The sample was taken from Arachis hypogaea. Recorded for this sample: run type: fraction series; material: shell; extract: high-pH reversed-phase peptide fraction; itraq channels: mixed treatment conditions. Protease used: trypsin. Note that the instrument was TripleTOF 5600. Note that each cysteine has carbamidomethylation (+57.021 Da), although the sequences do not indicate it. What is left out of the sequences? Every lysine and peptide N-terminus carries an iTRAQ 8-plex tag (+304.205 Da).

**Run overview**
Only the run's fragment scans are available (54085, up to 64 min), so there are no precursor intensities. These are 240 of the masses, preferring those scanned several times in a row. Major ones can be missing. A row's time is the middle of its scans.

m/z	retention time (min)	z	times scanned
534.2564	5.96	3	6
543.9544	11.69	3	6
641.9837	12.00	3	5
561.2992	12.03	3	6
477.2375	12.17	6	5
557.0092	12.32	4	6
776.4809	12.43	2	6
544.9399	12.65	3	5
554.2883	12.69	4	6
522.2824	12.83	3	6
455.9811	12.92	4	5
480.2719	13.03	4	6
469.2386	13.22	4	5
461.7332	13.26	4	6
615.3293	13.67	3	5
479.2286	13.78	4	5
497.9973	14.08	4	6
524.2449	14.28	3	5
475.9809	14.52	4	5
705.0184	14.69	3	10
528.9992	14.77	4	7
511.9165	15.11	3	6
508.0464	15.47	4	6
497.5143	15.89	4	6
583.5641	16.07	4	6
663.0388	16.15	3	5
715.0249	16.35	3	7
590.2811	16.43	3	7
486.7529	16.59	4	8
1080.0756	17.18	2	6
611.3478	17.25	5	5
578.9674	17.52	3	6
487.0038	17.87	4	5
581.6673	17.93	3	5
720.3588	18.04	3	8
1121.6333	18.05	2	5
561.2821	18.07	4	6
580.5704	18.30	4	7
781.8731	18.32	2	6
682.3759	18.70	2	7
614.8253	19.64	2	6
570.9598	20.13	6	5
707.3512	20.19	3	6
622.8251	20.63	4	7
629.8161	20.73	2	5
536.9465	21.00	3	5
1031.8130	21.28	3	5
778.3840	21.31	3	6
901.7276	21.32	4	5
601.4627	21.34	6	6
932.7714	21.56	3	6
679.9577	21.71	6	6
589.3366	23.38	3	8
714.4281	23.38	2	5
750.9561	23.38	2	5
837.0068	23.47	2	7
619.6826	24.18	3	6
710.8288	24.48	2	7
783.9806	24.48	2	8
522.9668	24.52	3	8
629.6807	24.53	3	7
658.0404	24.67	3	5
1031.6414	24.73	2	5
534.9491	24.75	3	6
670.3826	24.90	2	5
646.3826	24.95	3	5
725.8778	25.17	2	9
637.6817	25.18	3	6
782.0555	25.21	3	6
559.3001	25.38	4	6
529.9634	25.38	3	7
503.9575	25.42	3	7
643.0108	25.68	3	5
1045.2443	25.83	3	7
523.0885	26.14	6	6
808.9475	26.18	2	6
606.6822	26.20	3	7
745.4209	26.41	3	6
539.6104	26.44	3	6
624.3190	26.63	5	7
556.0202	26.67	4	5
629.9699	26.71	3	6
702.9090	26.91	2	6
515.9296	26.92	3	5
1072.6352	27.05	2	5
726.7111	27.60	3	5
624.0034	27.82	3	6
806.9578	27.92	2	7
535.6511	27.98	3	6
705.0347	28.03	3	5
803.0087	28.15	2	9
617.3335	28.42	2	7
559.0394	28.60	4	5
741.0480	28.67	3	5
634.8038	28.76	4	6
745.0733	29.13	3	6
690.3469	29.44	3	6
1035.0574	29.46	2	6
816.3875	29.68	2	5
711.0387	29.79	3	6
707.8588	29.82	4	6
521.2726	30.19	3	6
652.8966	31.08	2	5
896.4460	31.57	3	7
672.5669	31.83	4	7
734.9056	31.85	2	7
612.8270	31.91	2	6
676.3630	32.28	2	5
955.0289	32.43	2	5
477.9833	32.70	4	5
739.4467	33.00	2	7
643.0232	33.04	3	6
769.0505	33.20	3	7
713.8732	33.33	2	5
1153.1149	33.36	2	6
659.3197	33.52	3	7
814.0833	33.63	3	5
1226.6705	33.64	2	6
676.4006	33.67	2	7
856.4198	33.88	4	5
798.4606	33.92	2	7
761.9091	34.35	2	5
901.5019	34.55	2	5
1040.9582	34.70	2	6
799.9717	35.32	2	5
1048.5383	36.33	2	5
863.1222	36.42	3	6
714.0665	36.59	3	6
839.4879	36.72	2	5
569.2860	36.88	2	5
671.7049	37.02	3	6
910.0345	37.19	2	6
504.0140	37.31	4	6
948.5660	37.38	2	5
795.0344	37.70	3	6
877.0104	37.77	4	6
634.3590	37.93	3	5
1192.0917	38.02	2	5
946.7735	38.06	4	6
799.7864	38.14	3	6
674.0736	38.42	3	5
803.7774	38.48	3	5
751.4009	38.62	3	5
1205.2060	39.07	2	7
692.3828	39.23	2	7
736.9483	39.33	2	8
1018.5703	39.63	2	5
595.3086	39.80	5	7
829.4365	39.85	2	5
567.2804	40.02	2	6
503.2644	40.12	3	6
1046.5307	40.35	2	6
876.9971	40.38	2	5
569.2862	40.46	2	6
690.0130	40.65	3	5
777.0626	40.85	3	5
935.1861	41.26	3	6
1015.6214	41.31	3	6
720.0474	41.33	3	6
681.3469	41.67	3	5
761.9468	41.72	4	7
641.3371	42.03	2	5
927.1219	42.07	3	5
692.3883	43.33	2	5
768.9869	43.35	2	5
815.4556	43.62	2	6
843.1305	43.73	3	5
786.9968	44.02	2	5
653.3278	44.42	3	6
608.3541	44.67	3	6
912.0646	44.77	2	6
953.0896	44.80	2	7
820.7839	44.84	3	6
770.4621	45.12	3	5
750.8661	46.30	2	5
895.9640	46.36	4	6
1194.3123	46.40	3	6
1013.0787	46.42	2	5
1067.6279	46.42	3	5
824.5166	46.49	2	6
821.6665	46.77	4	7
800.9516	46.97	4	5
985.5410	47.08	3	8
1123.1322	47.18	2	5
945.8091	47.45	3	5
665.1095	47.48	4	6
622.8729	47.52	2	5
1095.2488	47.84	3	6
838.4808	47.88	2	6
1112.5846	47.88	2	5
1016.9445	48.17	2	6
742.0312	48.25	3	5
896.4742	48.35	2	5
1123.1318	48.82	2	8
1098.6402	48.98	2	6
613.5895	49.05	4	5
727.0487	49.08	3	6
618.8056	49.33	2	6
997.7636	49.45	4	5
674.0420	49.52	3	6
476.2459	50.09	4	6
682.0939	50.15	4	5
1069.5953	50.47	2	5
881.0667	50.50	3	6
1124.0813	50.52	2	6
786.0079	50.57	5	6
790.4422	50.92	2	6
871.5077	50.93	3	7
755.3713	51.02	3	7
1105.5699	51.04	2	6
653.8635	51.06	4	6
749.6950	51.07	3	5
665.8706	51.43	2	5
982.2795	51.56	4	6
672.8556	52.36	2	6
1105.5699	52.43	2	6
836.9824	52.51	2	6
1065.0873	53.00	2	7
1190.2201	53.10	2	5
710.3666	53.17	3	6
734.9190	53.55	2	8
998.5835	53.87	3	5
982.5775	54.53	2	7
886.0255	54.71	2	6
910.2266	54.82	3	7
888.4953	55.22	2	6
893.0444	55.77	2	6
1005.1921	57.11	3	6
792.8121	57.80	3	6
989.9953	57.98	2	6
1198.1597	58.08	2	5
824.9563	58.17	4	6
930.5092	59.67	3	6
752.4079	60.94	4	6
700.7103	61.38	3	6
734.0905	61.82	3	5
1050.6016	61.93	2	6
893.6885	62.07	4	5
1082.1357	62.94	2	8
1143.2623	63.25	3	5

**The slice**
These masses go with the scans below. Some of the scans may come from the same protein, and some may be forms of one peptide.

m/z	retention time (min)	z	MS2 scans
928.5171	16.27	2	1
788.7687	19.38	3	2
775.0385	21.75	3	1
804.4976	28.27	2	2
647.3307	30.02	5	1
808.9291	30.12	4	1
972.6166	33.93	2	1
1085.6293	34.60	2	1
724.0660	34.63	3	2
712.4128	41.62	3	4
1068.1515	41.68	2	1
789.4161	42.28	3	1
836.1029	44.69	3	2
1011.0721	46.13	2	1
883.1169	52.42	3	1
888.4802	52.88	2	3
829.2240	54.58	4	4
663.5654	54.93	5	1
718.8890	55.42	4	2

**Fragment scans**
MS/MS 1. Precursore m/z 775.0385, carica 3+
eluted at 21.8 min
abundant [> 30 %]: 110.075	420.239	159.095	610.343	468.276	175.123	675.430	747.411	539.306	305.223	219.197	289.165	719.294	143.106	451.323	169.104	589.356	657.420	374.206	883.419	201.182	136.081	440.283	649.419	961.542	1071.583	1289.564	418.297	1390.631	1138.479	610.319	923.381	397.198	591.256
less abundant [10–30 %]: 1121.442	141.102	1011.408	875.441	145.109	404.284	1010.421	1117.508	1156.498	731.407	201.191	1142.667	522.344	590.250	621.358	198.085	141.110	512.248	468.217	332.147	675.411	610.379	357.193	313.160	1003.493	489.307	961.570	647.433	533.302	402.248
Top candidate: YAAHWTGDNQGTWENLR, probability 0.99
Protein: Alpha-xylosidase (Ahy_B05g076405, A0A444Z364)
Fragment assignments: 374.206 is b4 2+; 402.248 is y3; 440.283 is a1; 468.276 is b1; 539.306 is b2; 610.343 is b3; 747.411 is b4; 875.441 is y7; 1003.493 is y8; 1289.564 is y11; 1390.631 is y12
Likely co-fragmented peptide: DFSNDEGSFPASGAPATQSGFEEGDGGR (4+, m/z 774.09): 590.250 is y6; 719.294 is y7; 923.381 is y9; 1010.421 is y10; 1138.479 is y11; 1156.498 is b8

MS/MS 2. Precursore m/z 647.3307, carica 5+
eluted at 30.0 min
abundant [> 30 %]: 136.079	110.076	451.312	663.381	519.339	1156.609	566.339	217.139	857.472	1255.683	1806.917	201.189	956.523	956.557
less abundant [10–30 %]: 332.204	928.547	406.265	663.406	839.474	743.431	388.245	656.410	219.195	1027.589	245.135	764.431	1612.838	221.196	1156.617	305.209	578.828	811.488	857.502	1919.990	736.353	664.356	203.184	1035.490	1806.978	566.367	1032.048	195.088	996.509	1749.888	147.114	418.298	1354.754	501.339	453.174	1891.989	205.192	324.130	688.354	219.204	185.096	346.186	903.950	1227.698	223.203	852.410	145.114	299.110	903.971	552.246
Top candidate: TLHSNVAEVVEEHGIAAYPFTPDK, probability 0.99
Protein: protein-disulfide reductase (Ahy_B03g062769, A0A444ZVS4)
Fragment assignments: 195.088 is internal-HG; 305.209 is tag ion; 324.130 is internal-EHG; 332.204 is y3 2+; 406.265 is b1; 451.312 is y1; 501.339 is b2-H2O; 519.339 is b2; 566.339 is y2; 578.828 is b8 2+; 656.410 is b3; 663.406 is y3; 664.356 is b16 3+; 743.431 is b4; 764.431 is y4; 839.474 is b5-H2O; 857.472 is b5; 903.971 is b14 2+; 928.547 is a6; 956.557 is b6; 1027.589 is b7; 1156.617 is b8; 1227.698 is a9; 1255.683 is b9; 1354.754 is b10; 1612.838 is b12; 1749.888 is b13; 1806.917 is b14; 1919.990 is b15

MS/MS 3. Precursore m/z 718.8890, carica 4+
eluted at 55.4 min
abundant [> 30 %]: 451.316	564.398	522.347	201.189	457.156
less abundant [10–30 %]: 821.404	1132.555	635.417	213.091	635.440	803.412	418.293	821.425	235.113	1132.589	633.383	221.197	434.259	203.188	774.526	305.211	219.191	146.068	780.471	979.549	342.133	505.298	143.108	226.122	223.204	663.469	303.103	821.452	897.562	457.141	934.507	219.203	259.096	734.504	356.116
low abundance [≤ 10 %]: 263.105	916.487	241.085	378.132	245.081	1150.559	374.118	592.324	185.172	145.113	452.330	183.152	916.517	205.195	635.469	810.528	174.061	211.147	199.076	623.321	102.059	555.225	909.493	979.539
Top candidate: EASQTLESILVSGEQDFVIAK, probability 0.90
Protein: protein-disulfide reductase (Ahy_B03g062769, A0A444ZVS4)
Fragment assignments: 305.211 is tag ion; 434.259 is b1; 451.316 is y1; 505.298 is b2; 522.347 is y2; 592.324 is b3; 635.440 is y3; 734.504 is y4; 803.412 is b5-H2O; 821.425 is b5; 916.517 is b6-H2O; 934.507 is b6; 1132.589 is b8-H2O
Likely co-fragmented peptide: LTNFQAQFSFVIK (3+, m/z 717.74): 564.398 is y2; 633.383 is b3; 663.469 is y3; 897.562 is y5; 979.549 is b6

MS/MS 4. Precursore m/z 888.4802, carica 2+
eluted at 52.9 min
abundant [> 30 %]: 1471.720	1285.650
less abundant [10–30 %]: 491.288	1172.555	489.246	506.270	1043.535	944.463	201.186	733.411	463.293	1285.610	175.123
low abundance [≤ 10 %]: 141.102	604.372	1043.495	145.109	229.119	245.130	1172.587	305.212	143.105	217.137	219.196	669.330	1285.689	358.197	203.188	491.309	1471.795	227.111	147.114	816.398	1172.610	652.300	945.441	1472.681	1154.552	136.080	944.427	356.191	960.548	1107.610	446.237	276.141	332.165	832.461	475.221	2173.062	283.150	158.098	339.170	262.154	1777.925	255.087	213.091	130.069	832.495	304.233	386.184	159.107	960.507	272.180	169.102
Top candidate: WIEVGAFYPFSR, probability 0.99
Protein: Alpha-xylosidase (Ahy_B05g076405, A0A444Z364)
Fragment assignments: 262.154 is y2; 305.212 is tag ion; 463.293 is a1; 489.246 is y4-NH3; 491.288 is b1; 506.270 is y4; 604.372 is b2; 652.300 is y5-NH3; 669.330 is y5; 733.411 is b3; 816.398 is y6; 832.495 is b4; 944.463 is y8; 960.548 is b6; 1043.535 is y9; 1107.610 is b7; 1154.552 is y10-H2O; 1172.587 is y10; 1285.650 is y11

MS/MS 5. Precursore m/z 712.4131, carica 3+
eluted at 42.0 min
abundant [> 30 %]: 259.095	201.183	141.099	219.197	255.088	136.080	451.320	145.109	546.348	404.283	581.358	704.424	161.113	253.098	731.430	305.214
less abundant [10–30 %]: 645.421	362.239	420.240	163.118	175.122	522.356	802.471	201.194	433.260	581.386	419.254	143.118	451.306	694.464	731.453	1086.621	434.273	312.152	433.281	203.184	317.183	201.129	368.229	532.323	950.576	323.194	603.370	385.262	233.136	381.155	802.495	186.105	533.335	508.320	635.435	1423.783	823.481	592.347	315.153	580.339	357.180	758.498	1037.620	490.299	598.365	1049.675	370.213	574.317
Top candidate: GALGQAVNAVQQLPVPIR, probability 0.99
Protein: Plastid lipid-associated protein/fibrillin conserved domain-containing protein (Ahy_A09g045640, A0A445BMV2)
Fragment assignments: 175.122 is y1; 305.214 is tag ion; 362.239 is b1; 368.229 is y3-NH3; 385.262 is y3; 546.348 is b3; 581.386 is y5; 603.370 is b4; 694.464 is y6; 731.430 is b5; 802.471 is b6; 950.576 is y8; 1086.621 is b9; 1423.783 is b12-H2O

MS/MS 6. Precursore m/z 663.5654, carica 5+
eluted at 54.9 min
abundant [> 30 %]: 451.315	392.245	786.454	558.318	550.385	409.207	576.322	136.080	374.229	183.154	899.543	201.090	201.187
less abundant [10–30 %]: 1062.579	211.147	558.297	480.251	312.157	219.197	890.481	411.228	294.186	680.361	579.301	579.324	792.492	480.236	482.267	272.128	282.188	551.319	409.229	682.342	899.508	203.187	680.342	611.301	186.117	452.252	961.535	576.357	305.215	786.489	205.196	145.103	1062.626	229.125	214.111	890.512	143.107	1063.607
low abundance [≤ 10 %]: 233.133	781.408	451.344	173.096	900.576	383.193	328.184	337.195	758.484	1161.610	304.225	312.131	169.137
Top candidate: SPSPLLYPPVDAVTPLAEAEAVELVK, probability 0.90
Protein: Proteasome subunit beta (Ahy_A02g006243, A0A445E9A2)
Fragment assignments: 392.245 is b1; 409.207 is internal-PPVD; 451.315 is y1; 550.385 is y2; 558.318 is b3-H2O; 576.322 is b3; 611.301 is internal-PLAEAE; 786.454 is b5; 792.492 is y4; 899.543 is b6; 1062.626 is b7

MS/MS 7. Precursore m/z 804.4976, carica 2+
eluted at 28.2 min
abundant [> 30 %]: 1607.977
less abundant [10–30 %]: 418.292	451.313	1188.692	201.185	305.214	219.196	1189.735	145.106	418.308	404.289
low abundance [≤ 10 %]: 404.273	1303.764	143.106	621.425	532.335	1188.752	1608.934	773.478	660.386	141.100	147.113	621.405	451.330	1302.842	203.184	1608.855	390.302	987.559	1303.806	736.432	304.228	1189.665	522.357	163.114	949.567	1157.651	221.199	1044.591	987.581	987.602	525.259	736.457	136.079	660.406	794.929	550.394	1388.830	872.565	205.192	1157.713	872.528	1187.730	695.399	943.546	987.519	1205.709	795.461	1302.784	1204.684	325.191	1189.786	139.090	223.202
Top candidate: VQQLVDGIK, probability 0.90
Protein: FAD-binding PCMH-type domain-containing protein (Ahy_B02g060261, A0A445AI29)
Fragment assignments: 305.214 is tag ion; 404.289 is b1; 451.313 is y1; 532.335 is b2; 621.425 is y3; 660.406 is b3; 736.457 is y4; 773.478 is b4; 872.565 is b5; 987.581 is b6; 1044.591 is b7

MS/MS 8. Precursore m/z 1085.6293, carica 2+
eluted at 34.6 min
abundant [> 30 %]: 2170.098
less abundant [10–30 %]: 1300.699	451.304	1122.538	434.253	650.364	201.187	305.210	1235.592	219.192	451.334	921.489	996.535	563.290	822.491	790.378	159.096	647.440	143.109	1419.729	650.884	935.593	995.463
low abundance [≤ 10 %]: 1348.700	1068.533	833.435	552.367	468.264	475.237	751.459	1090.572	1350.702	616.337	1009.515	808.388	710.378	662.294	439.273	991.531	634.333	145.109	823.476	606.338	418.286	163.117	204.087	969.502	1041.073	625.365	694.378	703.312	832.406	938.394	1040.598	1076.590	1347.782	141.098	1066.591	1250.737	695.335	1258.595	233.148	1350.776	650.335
Top candidate: EEASSISNIIAQATK, probability 0.99
Protein: AP complex subunit sigma (Ahy_A06g029061, A0A444YQS0)
Fragment assignments: 305.210 is tag ion; 434.253 is b1; 552.367 is y2; 563.290 is b2; 606.338 is a3; 625.365 is y9 2+; 634.333 is b3; 751.459 is y4; 790.378 is b5-H2O; 808.388 is b5; 822.491 is y5; 921.489 is b6; 935.593 is y6; 1076.590 is precursor-H2O 2+; 1122.538 is b8; 1348.700 is b10; 1419.729 is b11

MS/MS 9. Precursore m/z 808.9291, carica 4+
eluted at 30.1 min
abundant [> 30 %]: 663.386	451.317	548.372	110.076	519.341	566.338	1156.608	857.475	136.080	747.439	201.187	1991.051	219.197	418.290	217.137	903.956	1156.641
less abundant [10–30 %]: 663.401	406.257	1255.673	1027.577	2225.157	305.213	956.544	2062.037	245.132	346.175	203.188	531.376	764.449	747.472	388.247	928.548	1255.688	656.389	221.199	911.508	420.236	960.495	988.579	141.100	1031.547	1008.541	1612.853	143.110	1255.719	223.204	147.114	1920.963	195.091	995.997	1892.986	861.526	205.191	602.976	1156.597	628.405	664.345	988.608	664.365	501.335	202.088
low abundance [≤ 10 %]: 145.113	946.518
Same neutral mass as scan 2, in a different charge state and at about the same time. Recurring here: scan 2's b9, b12, b14 2+, b16 3+, y1, y2, y3 and y4.
Top candidate: TLHSNVAEVVEEHGIAAYPFTPDK, probability 0.99
Protein: protein-disulfide reductase (Ahy_B03g062769, A0A444ZVS4)
Fragment assignments: 305.213 is tag ion; 346.175 is internal-PFT; 406.257 is b1; 420.236 is b5-H2O 2+; 451.317 is y1; 501.335 is b2-H2O; 519.341 is b2; 566.338 is y2; 602.976 is b14 3+; 628.405 is a3; 663.401 is y3; 664.345 is b16 3+; 764.449 is y4; 857.475 is b5; 903.956 is b14 2+; 911.508 is y5; 928.548 is a6; 956.544 is b6; 960.495 is b15 2+; 1027.577 is b7; 1031.547 is b17 2+; 1156.641 is b8; 1255.688 is b9; 1612.853 is b12; 1991.051 is b16; 2225.157 is b18

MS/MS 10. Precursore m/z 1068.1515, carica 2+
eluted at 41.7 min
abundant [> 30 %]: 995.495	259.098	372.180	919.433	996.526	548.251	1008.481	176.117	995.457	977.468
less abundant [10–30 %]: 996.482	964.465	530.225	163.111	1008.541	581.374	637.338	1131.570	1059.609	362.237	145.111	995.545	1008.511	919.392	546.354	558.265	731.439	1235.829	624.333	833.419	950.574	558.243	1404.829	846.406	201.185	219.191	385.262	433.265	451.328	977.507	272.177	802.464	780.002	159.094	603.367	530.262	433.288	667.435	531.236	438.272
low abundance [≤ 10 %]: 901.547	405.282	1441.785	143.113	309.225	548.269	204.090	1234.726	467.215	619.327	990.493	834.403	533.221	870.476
The same neutral mass as scan 5, at another charge and at about the same time. The peaks in common include that scan's b1, b3, b4, b5, b6, y3, y5 and y8.
Top candidate: GALGQAVNAVQQLPVPIR, probability 0.99
Protein: Plastid lipid-associated protein/fibrillin conserved domain-containing protein (Ahy_A09g045640, A0A445BMV2)
Fragment assignments: 362.237 is b1; 385.262 is y3; 405.282 is a2; 433.265 is b2; 546.354 is b3; 581.374 is y5; 603.367 is b4; 731.439 is b5; 802.464 is b6; 901.547 is b7; 950.574 is y8; 1059.609 is precursor-NH3 2+; 1234.726 is y11; 1404.829 is y13; 1441.785 is b12

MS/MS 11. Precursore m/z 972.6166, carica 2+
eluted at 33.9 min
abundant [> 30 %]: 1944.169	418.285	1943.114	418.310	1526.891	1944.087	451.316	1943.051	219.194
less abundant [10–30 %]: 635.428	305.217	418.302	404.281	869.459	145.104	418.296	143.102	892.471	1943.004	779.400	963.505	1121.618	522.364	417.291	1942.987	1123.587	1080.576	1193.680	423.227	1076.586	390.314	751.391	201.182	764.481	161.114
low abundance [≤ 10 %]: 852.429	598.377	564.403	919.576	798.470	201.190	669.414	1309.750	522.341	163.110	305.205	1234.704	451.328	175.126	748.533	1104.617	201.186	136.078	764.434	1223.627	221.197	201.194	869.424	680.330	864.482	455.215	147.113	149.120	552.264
Top candidate: LPPIDEQVIALK, probability 0.90
Protein: FAD-binding PCMH-type domain-containing protein (Ahy_B02g060261, A0A445AI29)
Fragment assignments: 418.296 is b1; 451.316 is y1; 564.403 is y2; 635.428 is y3; 748.533 is y4; 1080.576 is b7-NH3; 1309.750 is b9; 1526.891 is y11

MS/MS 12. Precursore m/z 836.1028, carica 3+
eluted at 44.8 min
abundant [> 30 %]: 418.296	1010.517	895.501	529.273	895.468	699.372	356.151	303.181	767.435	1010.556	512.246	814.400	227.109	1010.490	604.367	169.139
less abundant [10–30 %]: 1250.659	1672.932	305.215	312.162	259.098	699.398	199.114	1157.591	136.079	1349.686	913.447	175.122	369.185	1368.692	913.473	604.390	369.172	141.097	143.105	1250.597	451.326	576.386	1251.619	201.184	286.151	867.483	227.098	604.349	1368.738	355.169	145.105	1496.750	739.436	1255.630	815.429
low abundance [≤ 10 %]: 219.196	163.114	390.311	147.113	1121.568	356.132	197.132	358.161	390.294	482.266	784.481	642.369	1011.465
Top candidate: IWYQPEEVFPVDGIPEQR, probability 0.99
Protein: Nucleoside phosphorylase domain-containing protein (Ahy_B10g104911, A0A444X720)
Fragment assignments: 175.122 is y1; 286.151 is y2-NH3; 303.181 is y2; 358.161 is internal-EEV; 418.296 is b1; 512.246 is y4-NH3; 529.273 is y4; 576.386 is a2; 604.367 is b2; 642.369 is y5; 699.372 is y6; 739.436 is a3; 767.435 is b3; 814.400 is y7; 895.468 is y8-H2O; 895.501 is b4; 913.473 is y8; 1010.517 is y9; 1157.591 is y10; 1250.659 is b7; 1349.686 is b8; 1368.692 is y12-NH3; 1496.750 is b9

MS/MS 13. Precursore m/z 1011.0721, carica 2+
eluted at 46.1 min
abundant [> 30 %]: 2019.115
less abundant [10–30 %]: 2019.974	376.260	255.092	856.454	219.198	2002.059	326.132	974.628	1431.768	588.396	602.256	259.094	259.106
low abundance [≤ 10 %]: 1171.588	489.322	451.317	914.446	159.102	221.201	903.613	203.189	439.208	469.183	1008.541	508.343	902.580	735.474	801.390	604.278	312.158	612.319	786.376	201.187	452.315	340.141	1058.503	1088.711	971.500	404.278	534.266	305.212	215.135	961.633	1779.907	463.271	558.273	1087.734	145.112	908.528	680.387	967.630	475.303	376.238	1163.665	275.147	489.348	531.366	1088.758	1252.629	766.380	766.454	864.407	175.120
Top candidate: AIVFLISDGVAPSNVGR isolated at M+2, probability 0.85
Protein: Probable alanine--tRNA ligase, chloroplastic (Ahy_A06g030688, A0A445CX28)
Fragment assignments: 175.120 is y1; 305.212 is tag ion; 489.322 is b2; 588.396 is b3; 612.319 is y6-NH3; 735.474 is b4; 856.454 is y9; 961.633 is b6; 971.500 is y10; 1058.503 is y11; 1171.588 is y12; 1431.768 is y14

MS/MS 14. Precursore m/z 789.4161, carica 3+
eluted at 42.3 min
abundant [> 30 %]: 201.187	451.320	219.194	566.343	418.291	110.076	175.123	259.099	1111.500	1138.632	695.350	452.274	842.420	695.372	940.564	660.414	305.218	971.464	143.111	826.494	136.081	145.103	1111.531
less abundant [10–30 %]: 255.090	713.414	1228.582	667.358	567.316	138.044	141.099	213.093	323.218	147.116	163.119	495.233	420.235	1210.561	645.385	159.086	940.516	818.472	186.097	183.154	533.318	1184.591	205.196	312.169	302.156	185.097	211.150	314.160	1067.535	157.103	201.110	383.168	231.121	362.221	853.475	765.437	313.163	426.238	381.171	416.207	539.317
Top candidate: FNEFEGTVPSQLFDK, probability 0.99
Protein: Cell wall hydroxyproline-rich glycoprotein (Ahy_A05g023108, A0A445D2J3)
Fragment assignments: 451.320 is y1; 452.274 is b1; 566.343 is y2; 695.372 is b3; 713.414 is y3; 826.494 is y4; 842.420 is b4; 971.464 is b5; 1111.531 is b7-H2O; 1138.632 is y7

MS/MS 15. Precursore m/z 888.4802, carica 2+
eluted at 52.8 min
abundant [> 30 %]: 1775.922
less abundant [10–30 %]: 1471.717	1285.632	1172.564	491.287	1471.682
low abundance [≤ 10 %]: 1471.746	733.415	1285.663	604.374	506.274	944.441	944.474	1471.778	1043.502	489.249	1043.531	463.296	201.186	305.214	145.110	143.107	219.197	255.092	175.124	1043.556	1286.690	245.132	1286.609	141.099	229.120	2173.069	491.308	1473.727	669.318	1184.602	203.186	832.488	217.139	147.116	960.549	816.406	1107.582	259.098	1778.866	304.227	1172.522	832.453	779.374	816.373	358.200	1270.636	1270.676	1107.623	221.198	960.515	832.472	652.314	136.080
Same precursor as scan 4 and at about the same time. Shared peaks include that scan's b6, b7, y4, y6, y8, y9, y10 and y11.
Top candidate: WIEVGAFYPFSR, probability 0.99
Protein: Alpha-xylosidase (Ahy_B05g076405, A0A444Z364)
Fragment assignments: 305.214 is tag ion; 463.296 is a1; 489.249 is y4-NH3; 491.287 is b1; 506.274 is y4; 604.374 is b2; 652.314 is y5-NH3; 733.415 is b3; 816.406 is y6; 832.488 is b4; 944.474 is y8; 960.549 is b6; 1043.531 is y9; 1107.623 is b7; 1172.564 is y10; 1270.676 is b8; 1285.663 is y11

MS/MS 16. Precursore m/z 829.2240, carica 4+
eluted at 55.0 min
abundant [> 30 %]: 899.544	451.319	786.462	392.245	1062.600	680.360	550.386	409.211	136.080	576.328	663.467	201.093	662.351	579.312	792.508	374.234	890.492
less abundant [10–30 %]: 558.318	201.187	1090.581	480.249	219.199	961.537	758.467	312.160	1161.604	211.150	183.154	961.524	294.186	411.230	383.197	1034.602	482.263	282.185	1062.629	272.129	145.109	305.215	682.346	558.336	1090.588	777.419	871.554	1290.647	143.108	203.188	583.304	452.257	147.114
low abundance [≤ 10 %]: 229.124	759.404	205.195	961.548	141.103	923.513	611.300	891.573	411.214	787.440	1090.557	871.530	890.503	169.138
The same neutral mass as scan 6, at another charge and at about the same time. Shared peaks include that scan's b1, b3, b5, b6, y1, y2 and y4.
Top candidate: SPSPLLYPPVDAVTPLAEAEAVELVK, probability 0.90
Protein: Proteasome subunit beta (Ahy_A02g006243, A0A445E9A2)
Fragment assignments: 392.245 is b1; 451.319 is y1; 550.386 is y2; 558.318 is b3-H2O; 576.328 is b3; 579.312 is internal-PPVDAV; 583.304 is internal-PVDAVT; 611.300 is internal-PLAEAE; 663.467 is y3; 758.467 is a5; 786.462 is b5; 792.508 is y4; 871.554 is a6; 891.573 is y5; 899.544 is b6; 1062.600 is b7

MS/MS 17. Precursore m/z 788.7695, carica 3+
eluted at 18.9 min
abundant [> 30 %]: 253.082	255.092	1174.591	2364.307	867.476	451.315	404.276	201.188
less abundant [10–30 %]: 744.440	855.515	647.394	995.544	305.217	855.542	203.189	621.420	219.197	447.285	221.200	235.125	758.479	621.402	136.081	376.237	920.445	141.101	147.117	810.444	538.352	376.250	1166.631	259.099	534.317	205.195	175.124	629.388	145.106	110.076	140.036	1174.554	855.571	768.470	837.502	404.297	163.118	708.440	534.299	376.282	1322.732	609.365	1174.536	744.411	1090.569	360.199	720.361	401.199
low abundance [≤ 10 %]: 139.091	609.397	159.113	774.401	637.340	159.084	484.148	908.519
Top candidate: AASLYGLGENTQPHGIK, probability 0.99
Protein: Alpha-xylosidase (Ahy_B05g076405, A0A444Z364)
Fragment assignments: 376.250 is b1; 447.285 is b2; 451.315 is y1; 534.317 is b3; 621.420 is y3; 629.388 is b4-H2O; 647.394 is b4; 758.479 is y4; 855.542 is y5; 867.476 is b6; 1166.631 is b9; 2364.307 is precursor

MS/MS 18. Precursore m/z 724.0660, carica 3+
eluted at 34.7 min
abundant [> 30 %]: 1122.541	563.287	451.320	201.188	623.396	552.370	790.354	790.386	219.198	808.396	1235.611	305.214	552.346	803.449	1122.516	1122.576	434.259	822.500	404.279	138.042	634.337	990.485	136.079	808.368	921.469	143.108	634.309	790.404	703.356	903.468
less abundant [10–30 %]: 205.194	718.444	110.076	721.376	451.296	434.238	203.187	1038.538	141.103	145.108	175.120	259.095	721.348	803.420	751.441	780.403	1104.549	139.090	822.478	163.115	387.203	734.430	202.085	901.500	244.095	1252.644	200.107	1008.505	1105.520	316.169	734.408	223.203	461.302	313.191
The same neutral mass as scan 8, in a different charge state and at about the same time. Recurring here: scan 8's b1, b2, b3, b5, b6, b8, y2 and y5.
Top candidate: EEASSISNIIAQATK, probability 0.99
Protein: AP complex subunit sigma (Ahy_A06g029061, A0A444YQS0)
Fragment assignments: 305.214 is tag ion; 434.259 is b1; 451.320 is y1; 552.370 is y2; 563.287 is b2; 623.396 is y3; 634.337 is b3; 703.356 is b4-H2O; 721.376 is b4; 734.430 is y4-NH3; 780.403 is a5; 790.386 is b5-H2O; 808.396 is b5; 822.500 is y5; 903.468 is b6-H2O; 921.469 is b6; 990.485 is b7-H2O; 1008.505 is b7; 1104.549 is b8-H2O; 1105.520 is b8-NH3; 1122.541 is b8

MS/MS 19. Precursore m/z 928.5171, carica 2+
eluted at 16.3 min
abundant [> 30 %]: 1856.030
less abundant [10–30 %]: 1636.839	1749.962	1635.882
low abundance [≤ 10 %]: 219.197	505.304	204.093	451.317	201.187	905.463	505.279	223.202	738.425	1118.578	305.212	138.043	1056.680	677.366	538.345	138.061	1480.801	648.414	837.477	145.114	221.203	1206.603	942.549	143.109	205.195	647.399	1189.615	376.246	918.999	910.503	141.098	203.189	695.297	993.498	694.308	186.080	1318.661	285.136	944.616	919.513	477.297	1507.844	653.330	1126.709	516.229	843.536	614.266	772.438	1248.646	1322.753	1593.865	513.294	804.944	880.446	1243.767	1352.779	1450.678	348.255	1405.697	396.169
Top candidate: AEATIDNVAESK, probability 0.99
Protein: Rhodanese domain-containing protein (Ahy_A08g041076, A0A445C1K3)
Fragment assignments: 305.212 is tag ion; 348.255 is a1; 376.246 is b1; 451.317 is y1; 477.297 is a2; 505.279 is b2; 538.345 is y2; 677.366 is b4; 738.425 is y4; 772.438 is b5-H2O; 837.477 is y5; 905.463 is b6; 919.513 is precursor-H2O 2+; 1118.578 is b8; 1189.615 is b9; 1318.661 is b10; 1405.697 is b11; 1480.801 is y11

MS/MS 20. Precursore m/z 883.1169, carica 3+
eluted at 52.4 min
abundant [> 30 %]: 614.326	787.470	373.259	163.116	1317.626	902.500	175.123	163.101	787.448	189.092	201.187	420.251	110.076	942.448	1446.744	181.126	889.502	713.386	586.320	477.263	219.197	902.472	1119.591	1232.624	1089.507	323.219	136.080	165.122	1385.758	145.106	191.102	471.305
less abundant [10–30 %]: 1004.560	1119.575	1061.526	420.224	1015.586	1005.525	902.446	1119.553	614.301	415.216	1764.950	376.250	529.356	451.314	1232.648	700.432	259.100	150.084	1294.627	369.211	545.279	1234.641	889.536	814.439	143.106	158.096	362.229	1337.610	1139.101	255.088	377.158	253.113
Top candidate: DGHVNNFLDVLDDSSSVGALLR, probability 0.90
Protein: Dual specificity protein phosphatase 4 (DS421_19g663210, A0A6B9VD77)
Fragment assignments: 477.263 is b2; 529.356 is y5; 586.320 is a3; 614.326 is b3; 713.386 is b4; 889.502 is y9; 902.472 is y17-NH3 2+; 1119.575 is y11; 1232.648 is y12; 1446.744 is y14

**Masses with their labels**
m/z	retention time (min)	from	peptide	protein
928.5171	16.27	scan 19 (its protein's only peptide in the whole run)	AEATIDNVAESK	Rhodanese domain-containing protein (A0A445C1K3) (rests on one peptide)
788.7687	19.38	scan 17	AASLYGLGENTQPHGIK	Alpha-xylosidase (A0A444Z364)
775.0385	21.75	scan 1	YAAHWTGDNQGTWENLR	Alpha-xylosidase (A0A444Z364)
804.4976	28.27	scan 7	VQQLVDGIK	FAD-binding PCMH-type domain-containing protein (A0A445AI29)
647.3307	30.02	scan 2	TLHSNVAEVVEEHGIAAYPFTPDK	protein-disulfide reductase (A0A444ZVS4)
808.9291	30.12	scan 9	TLHSNVAEVVEEHGIAAYPFTPDK	protein-disulfide reductase (A0A444ZVS4)
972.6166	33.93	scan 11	LPPIDEQVIALK	FAD-binding PCMH-type domain-containing protein (A0A445AI29)
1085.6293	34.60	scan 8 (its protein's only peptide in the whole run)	EEASSISNIIAQATK	AP complex subunit sigma (A0A444YQS0) (rests on one peptide)
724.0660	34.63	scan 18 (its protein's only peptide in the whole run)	EEASSISNIIAQATK	AP complex subunit sigma (A0A444YQS0) (rests on one peptide)
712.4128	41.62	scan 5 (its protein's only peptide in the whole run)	GALGQAVNAVQQLPVPIR	Plastid lipid-associated protein/fibrillin conserved domain-containing protein (A0A445BMV2) (rests on one peptide)
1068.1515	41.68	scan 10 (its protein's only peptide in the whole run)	GALGQAVNAVQQLPVPIR	Plastid lipid-associated protein/fibrillin conserved domain-containing protein (A0A445BMV2) (rests on one peptide)
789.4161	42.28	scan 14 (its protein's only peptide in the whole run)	FNEFEGTVPSQLFDK	Cell wall hydroxyproline-rich glycoprotein (A0A445D2J3) (rests on one peptide)
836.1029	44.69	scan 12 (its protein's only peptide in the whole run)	IWYQPEEVFPVDGIPEQR	Nucleoside phosphorylase domain-containing protein (A0A444X720) (rests on one peptide)
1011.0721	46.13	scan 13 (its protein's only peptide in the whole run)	AIVFLISDGVAPSNVGR isolated at M+2	Probable alanine--tRNA ligase, chloroplastic (A0A445CX28) (rests on one peptide)
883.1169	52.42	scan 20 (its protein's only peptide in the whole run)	DGHVNNFLDVLDDSSSVGALLR	Dual specificity protein phosphatase 4 (A0A6B9VD77) (rests on one peptide)
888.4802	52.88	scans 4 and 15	WIEVGAFYPFSR	Alpha-xylosidase (A0A444Z364)
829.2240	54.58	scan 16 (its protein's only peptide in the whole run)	SPSPLLYPPVDAVTPLAEAEAVELVK	Proteasome subunit beta (A0A445E9A2) (rests on one peptide)
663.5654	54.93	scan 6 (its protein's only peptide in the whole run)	SPSPLLYPPVDAVTPLAEAEAVELVK	Proteasome subunit beta (A0A445E9A2) (rests on one peptide)
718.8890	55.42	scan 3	EASQTLESILVSGEQDFVIAK	protein-disulfide reductase (A0A444ZVS4)

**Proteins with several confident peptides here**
- Scans 1, 4, 15 and 17: 3 peptides of Alpha-xylosidase (Ahy_B05g076405, A0A444Z364). These scans cover residues 179-195, 561-577 and 613-624 of its 919 residues.
- Scans 2, 3 and 9: 2 peptides of protein-disulfide reductase (Ahy_B03g062769, A0A444ZVS4). These scans cover residues 290-313 and 325-345 of its 569 residues.
- Scans 7 and 11: 2 peptides of FAD-binding PCMH-type domain-containing protein (Ahy_B02g060261, A0A445AI29). These scans cover residues 188-196 and 228-239 of its 602 residues.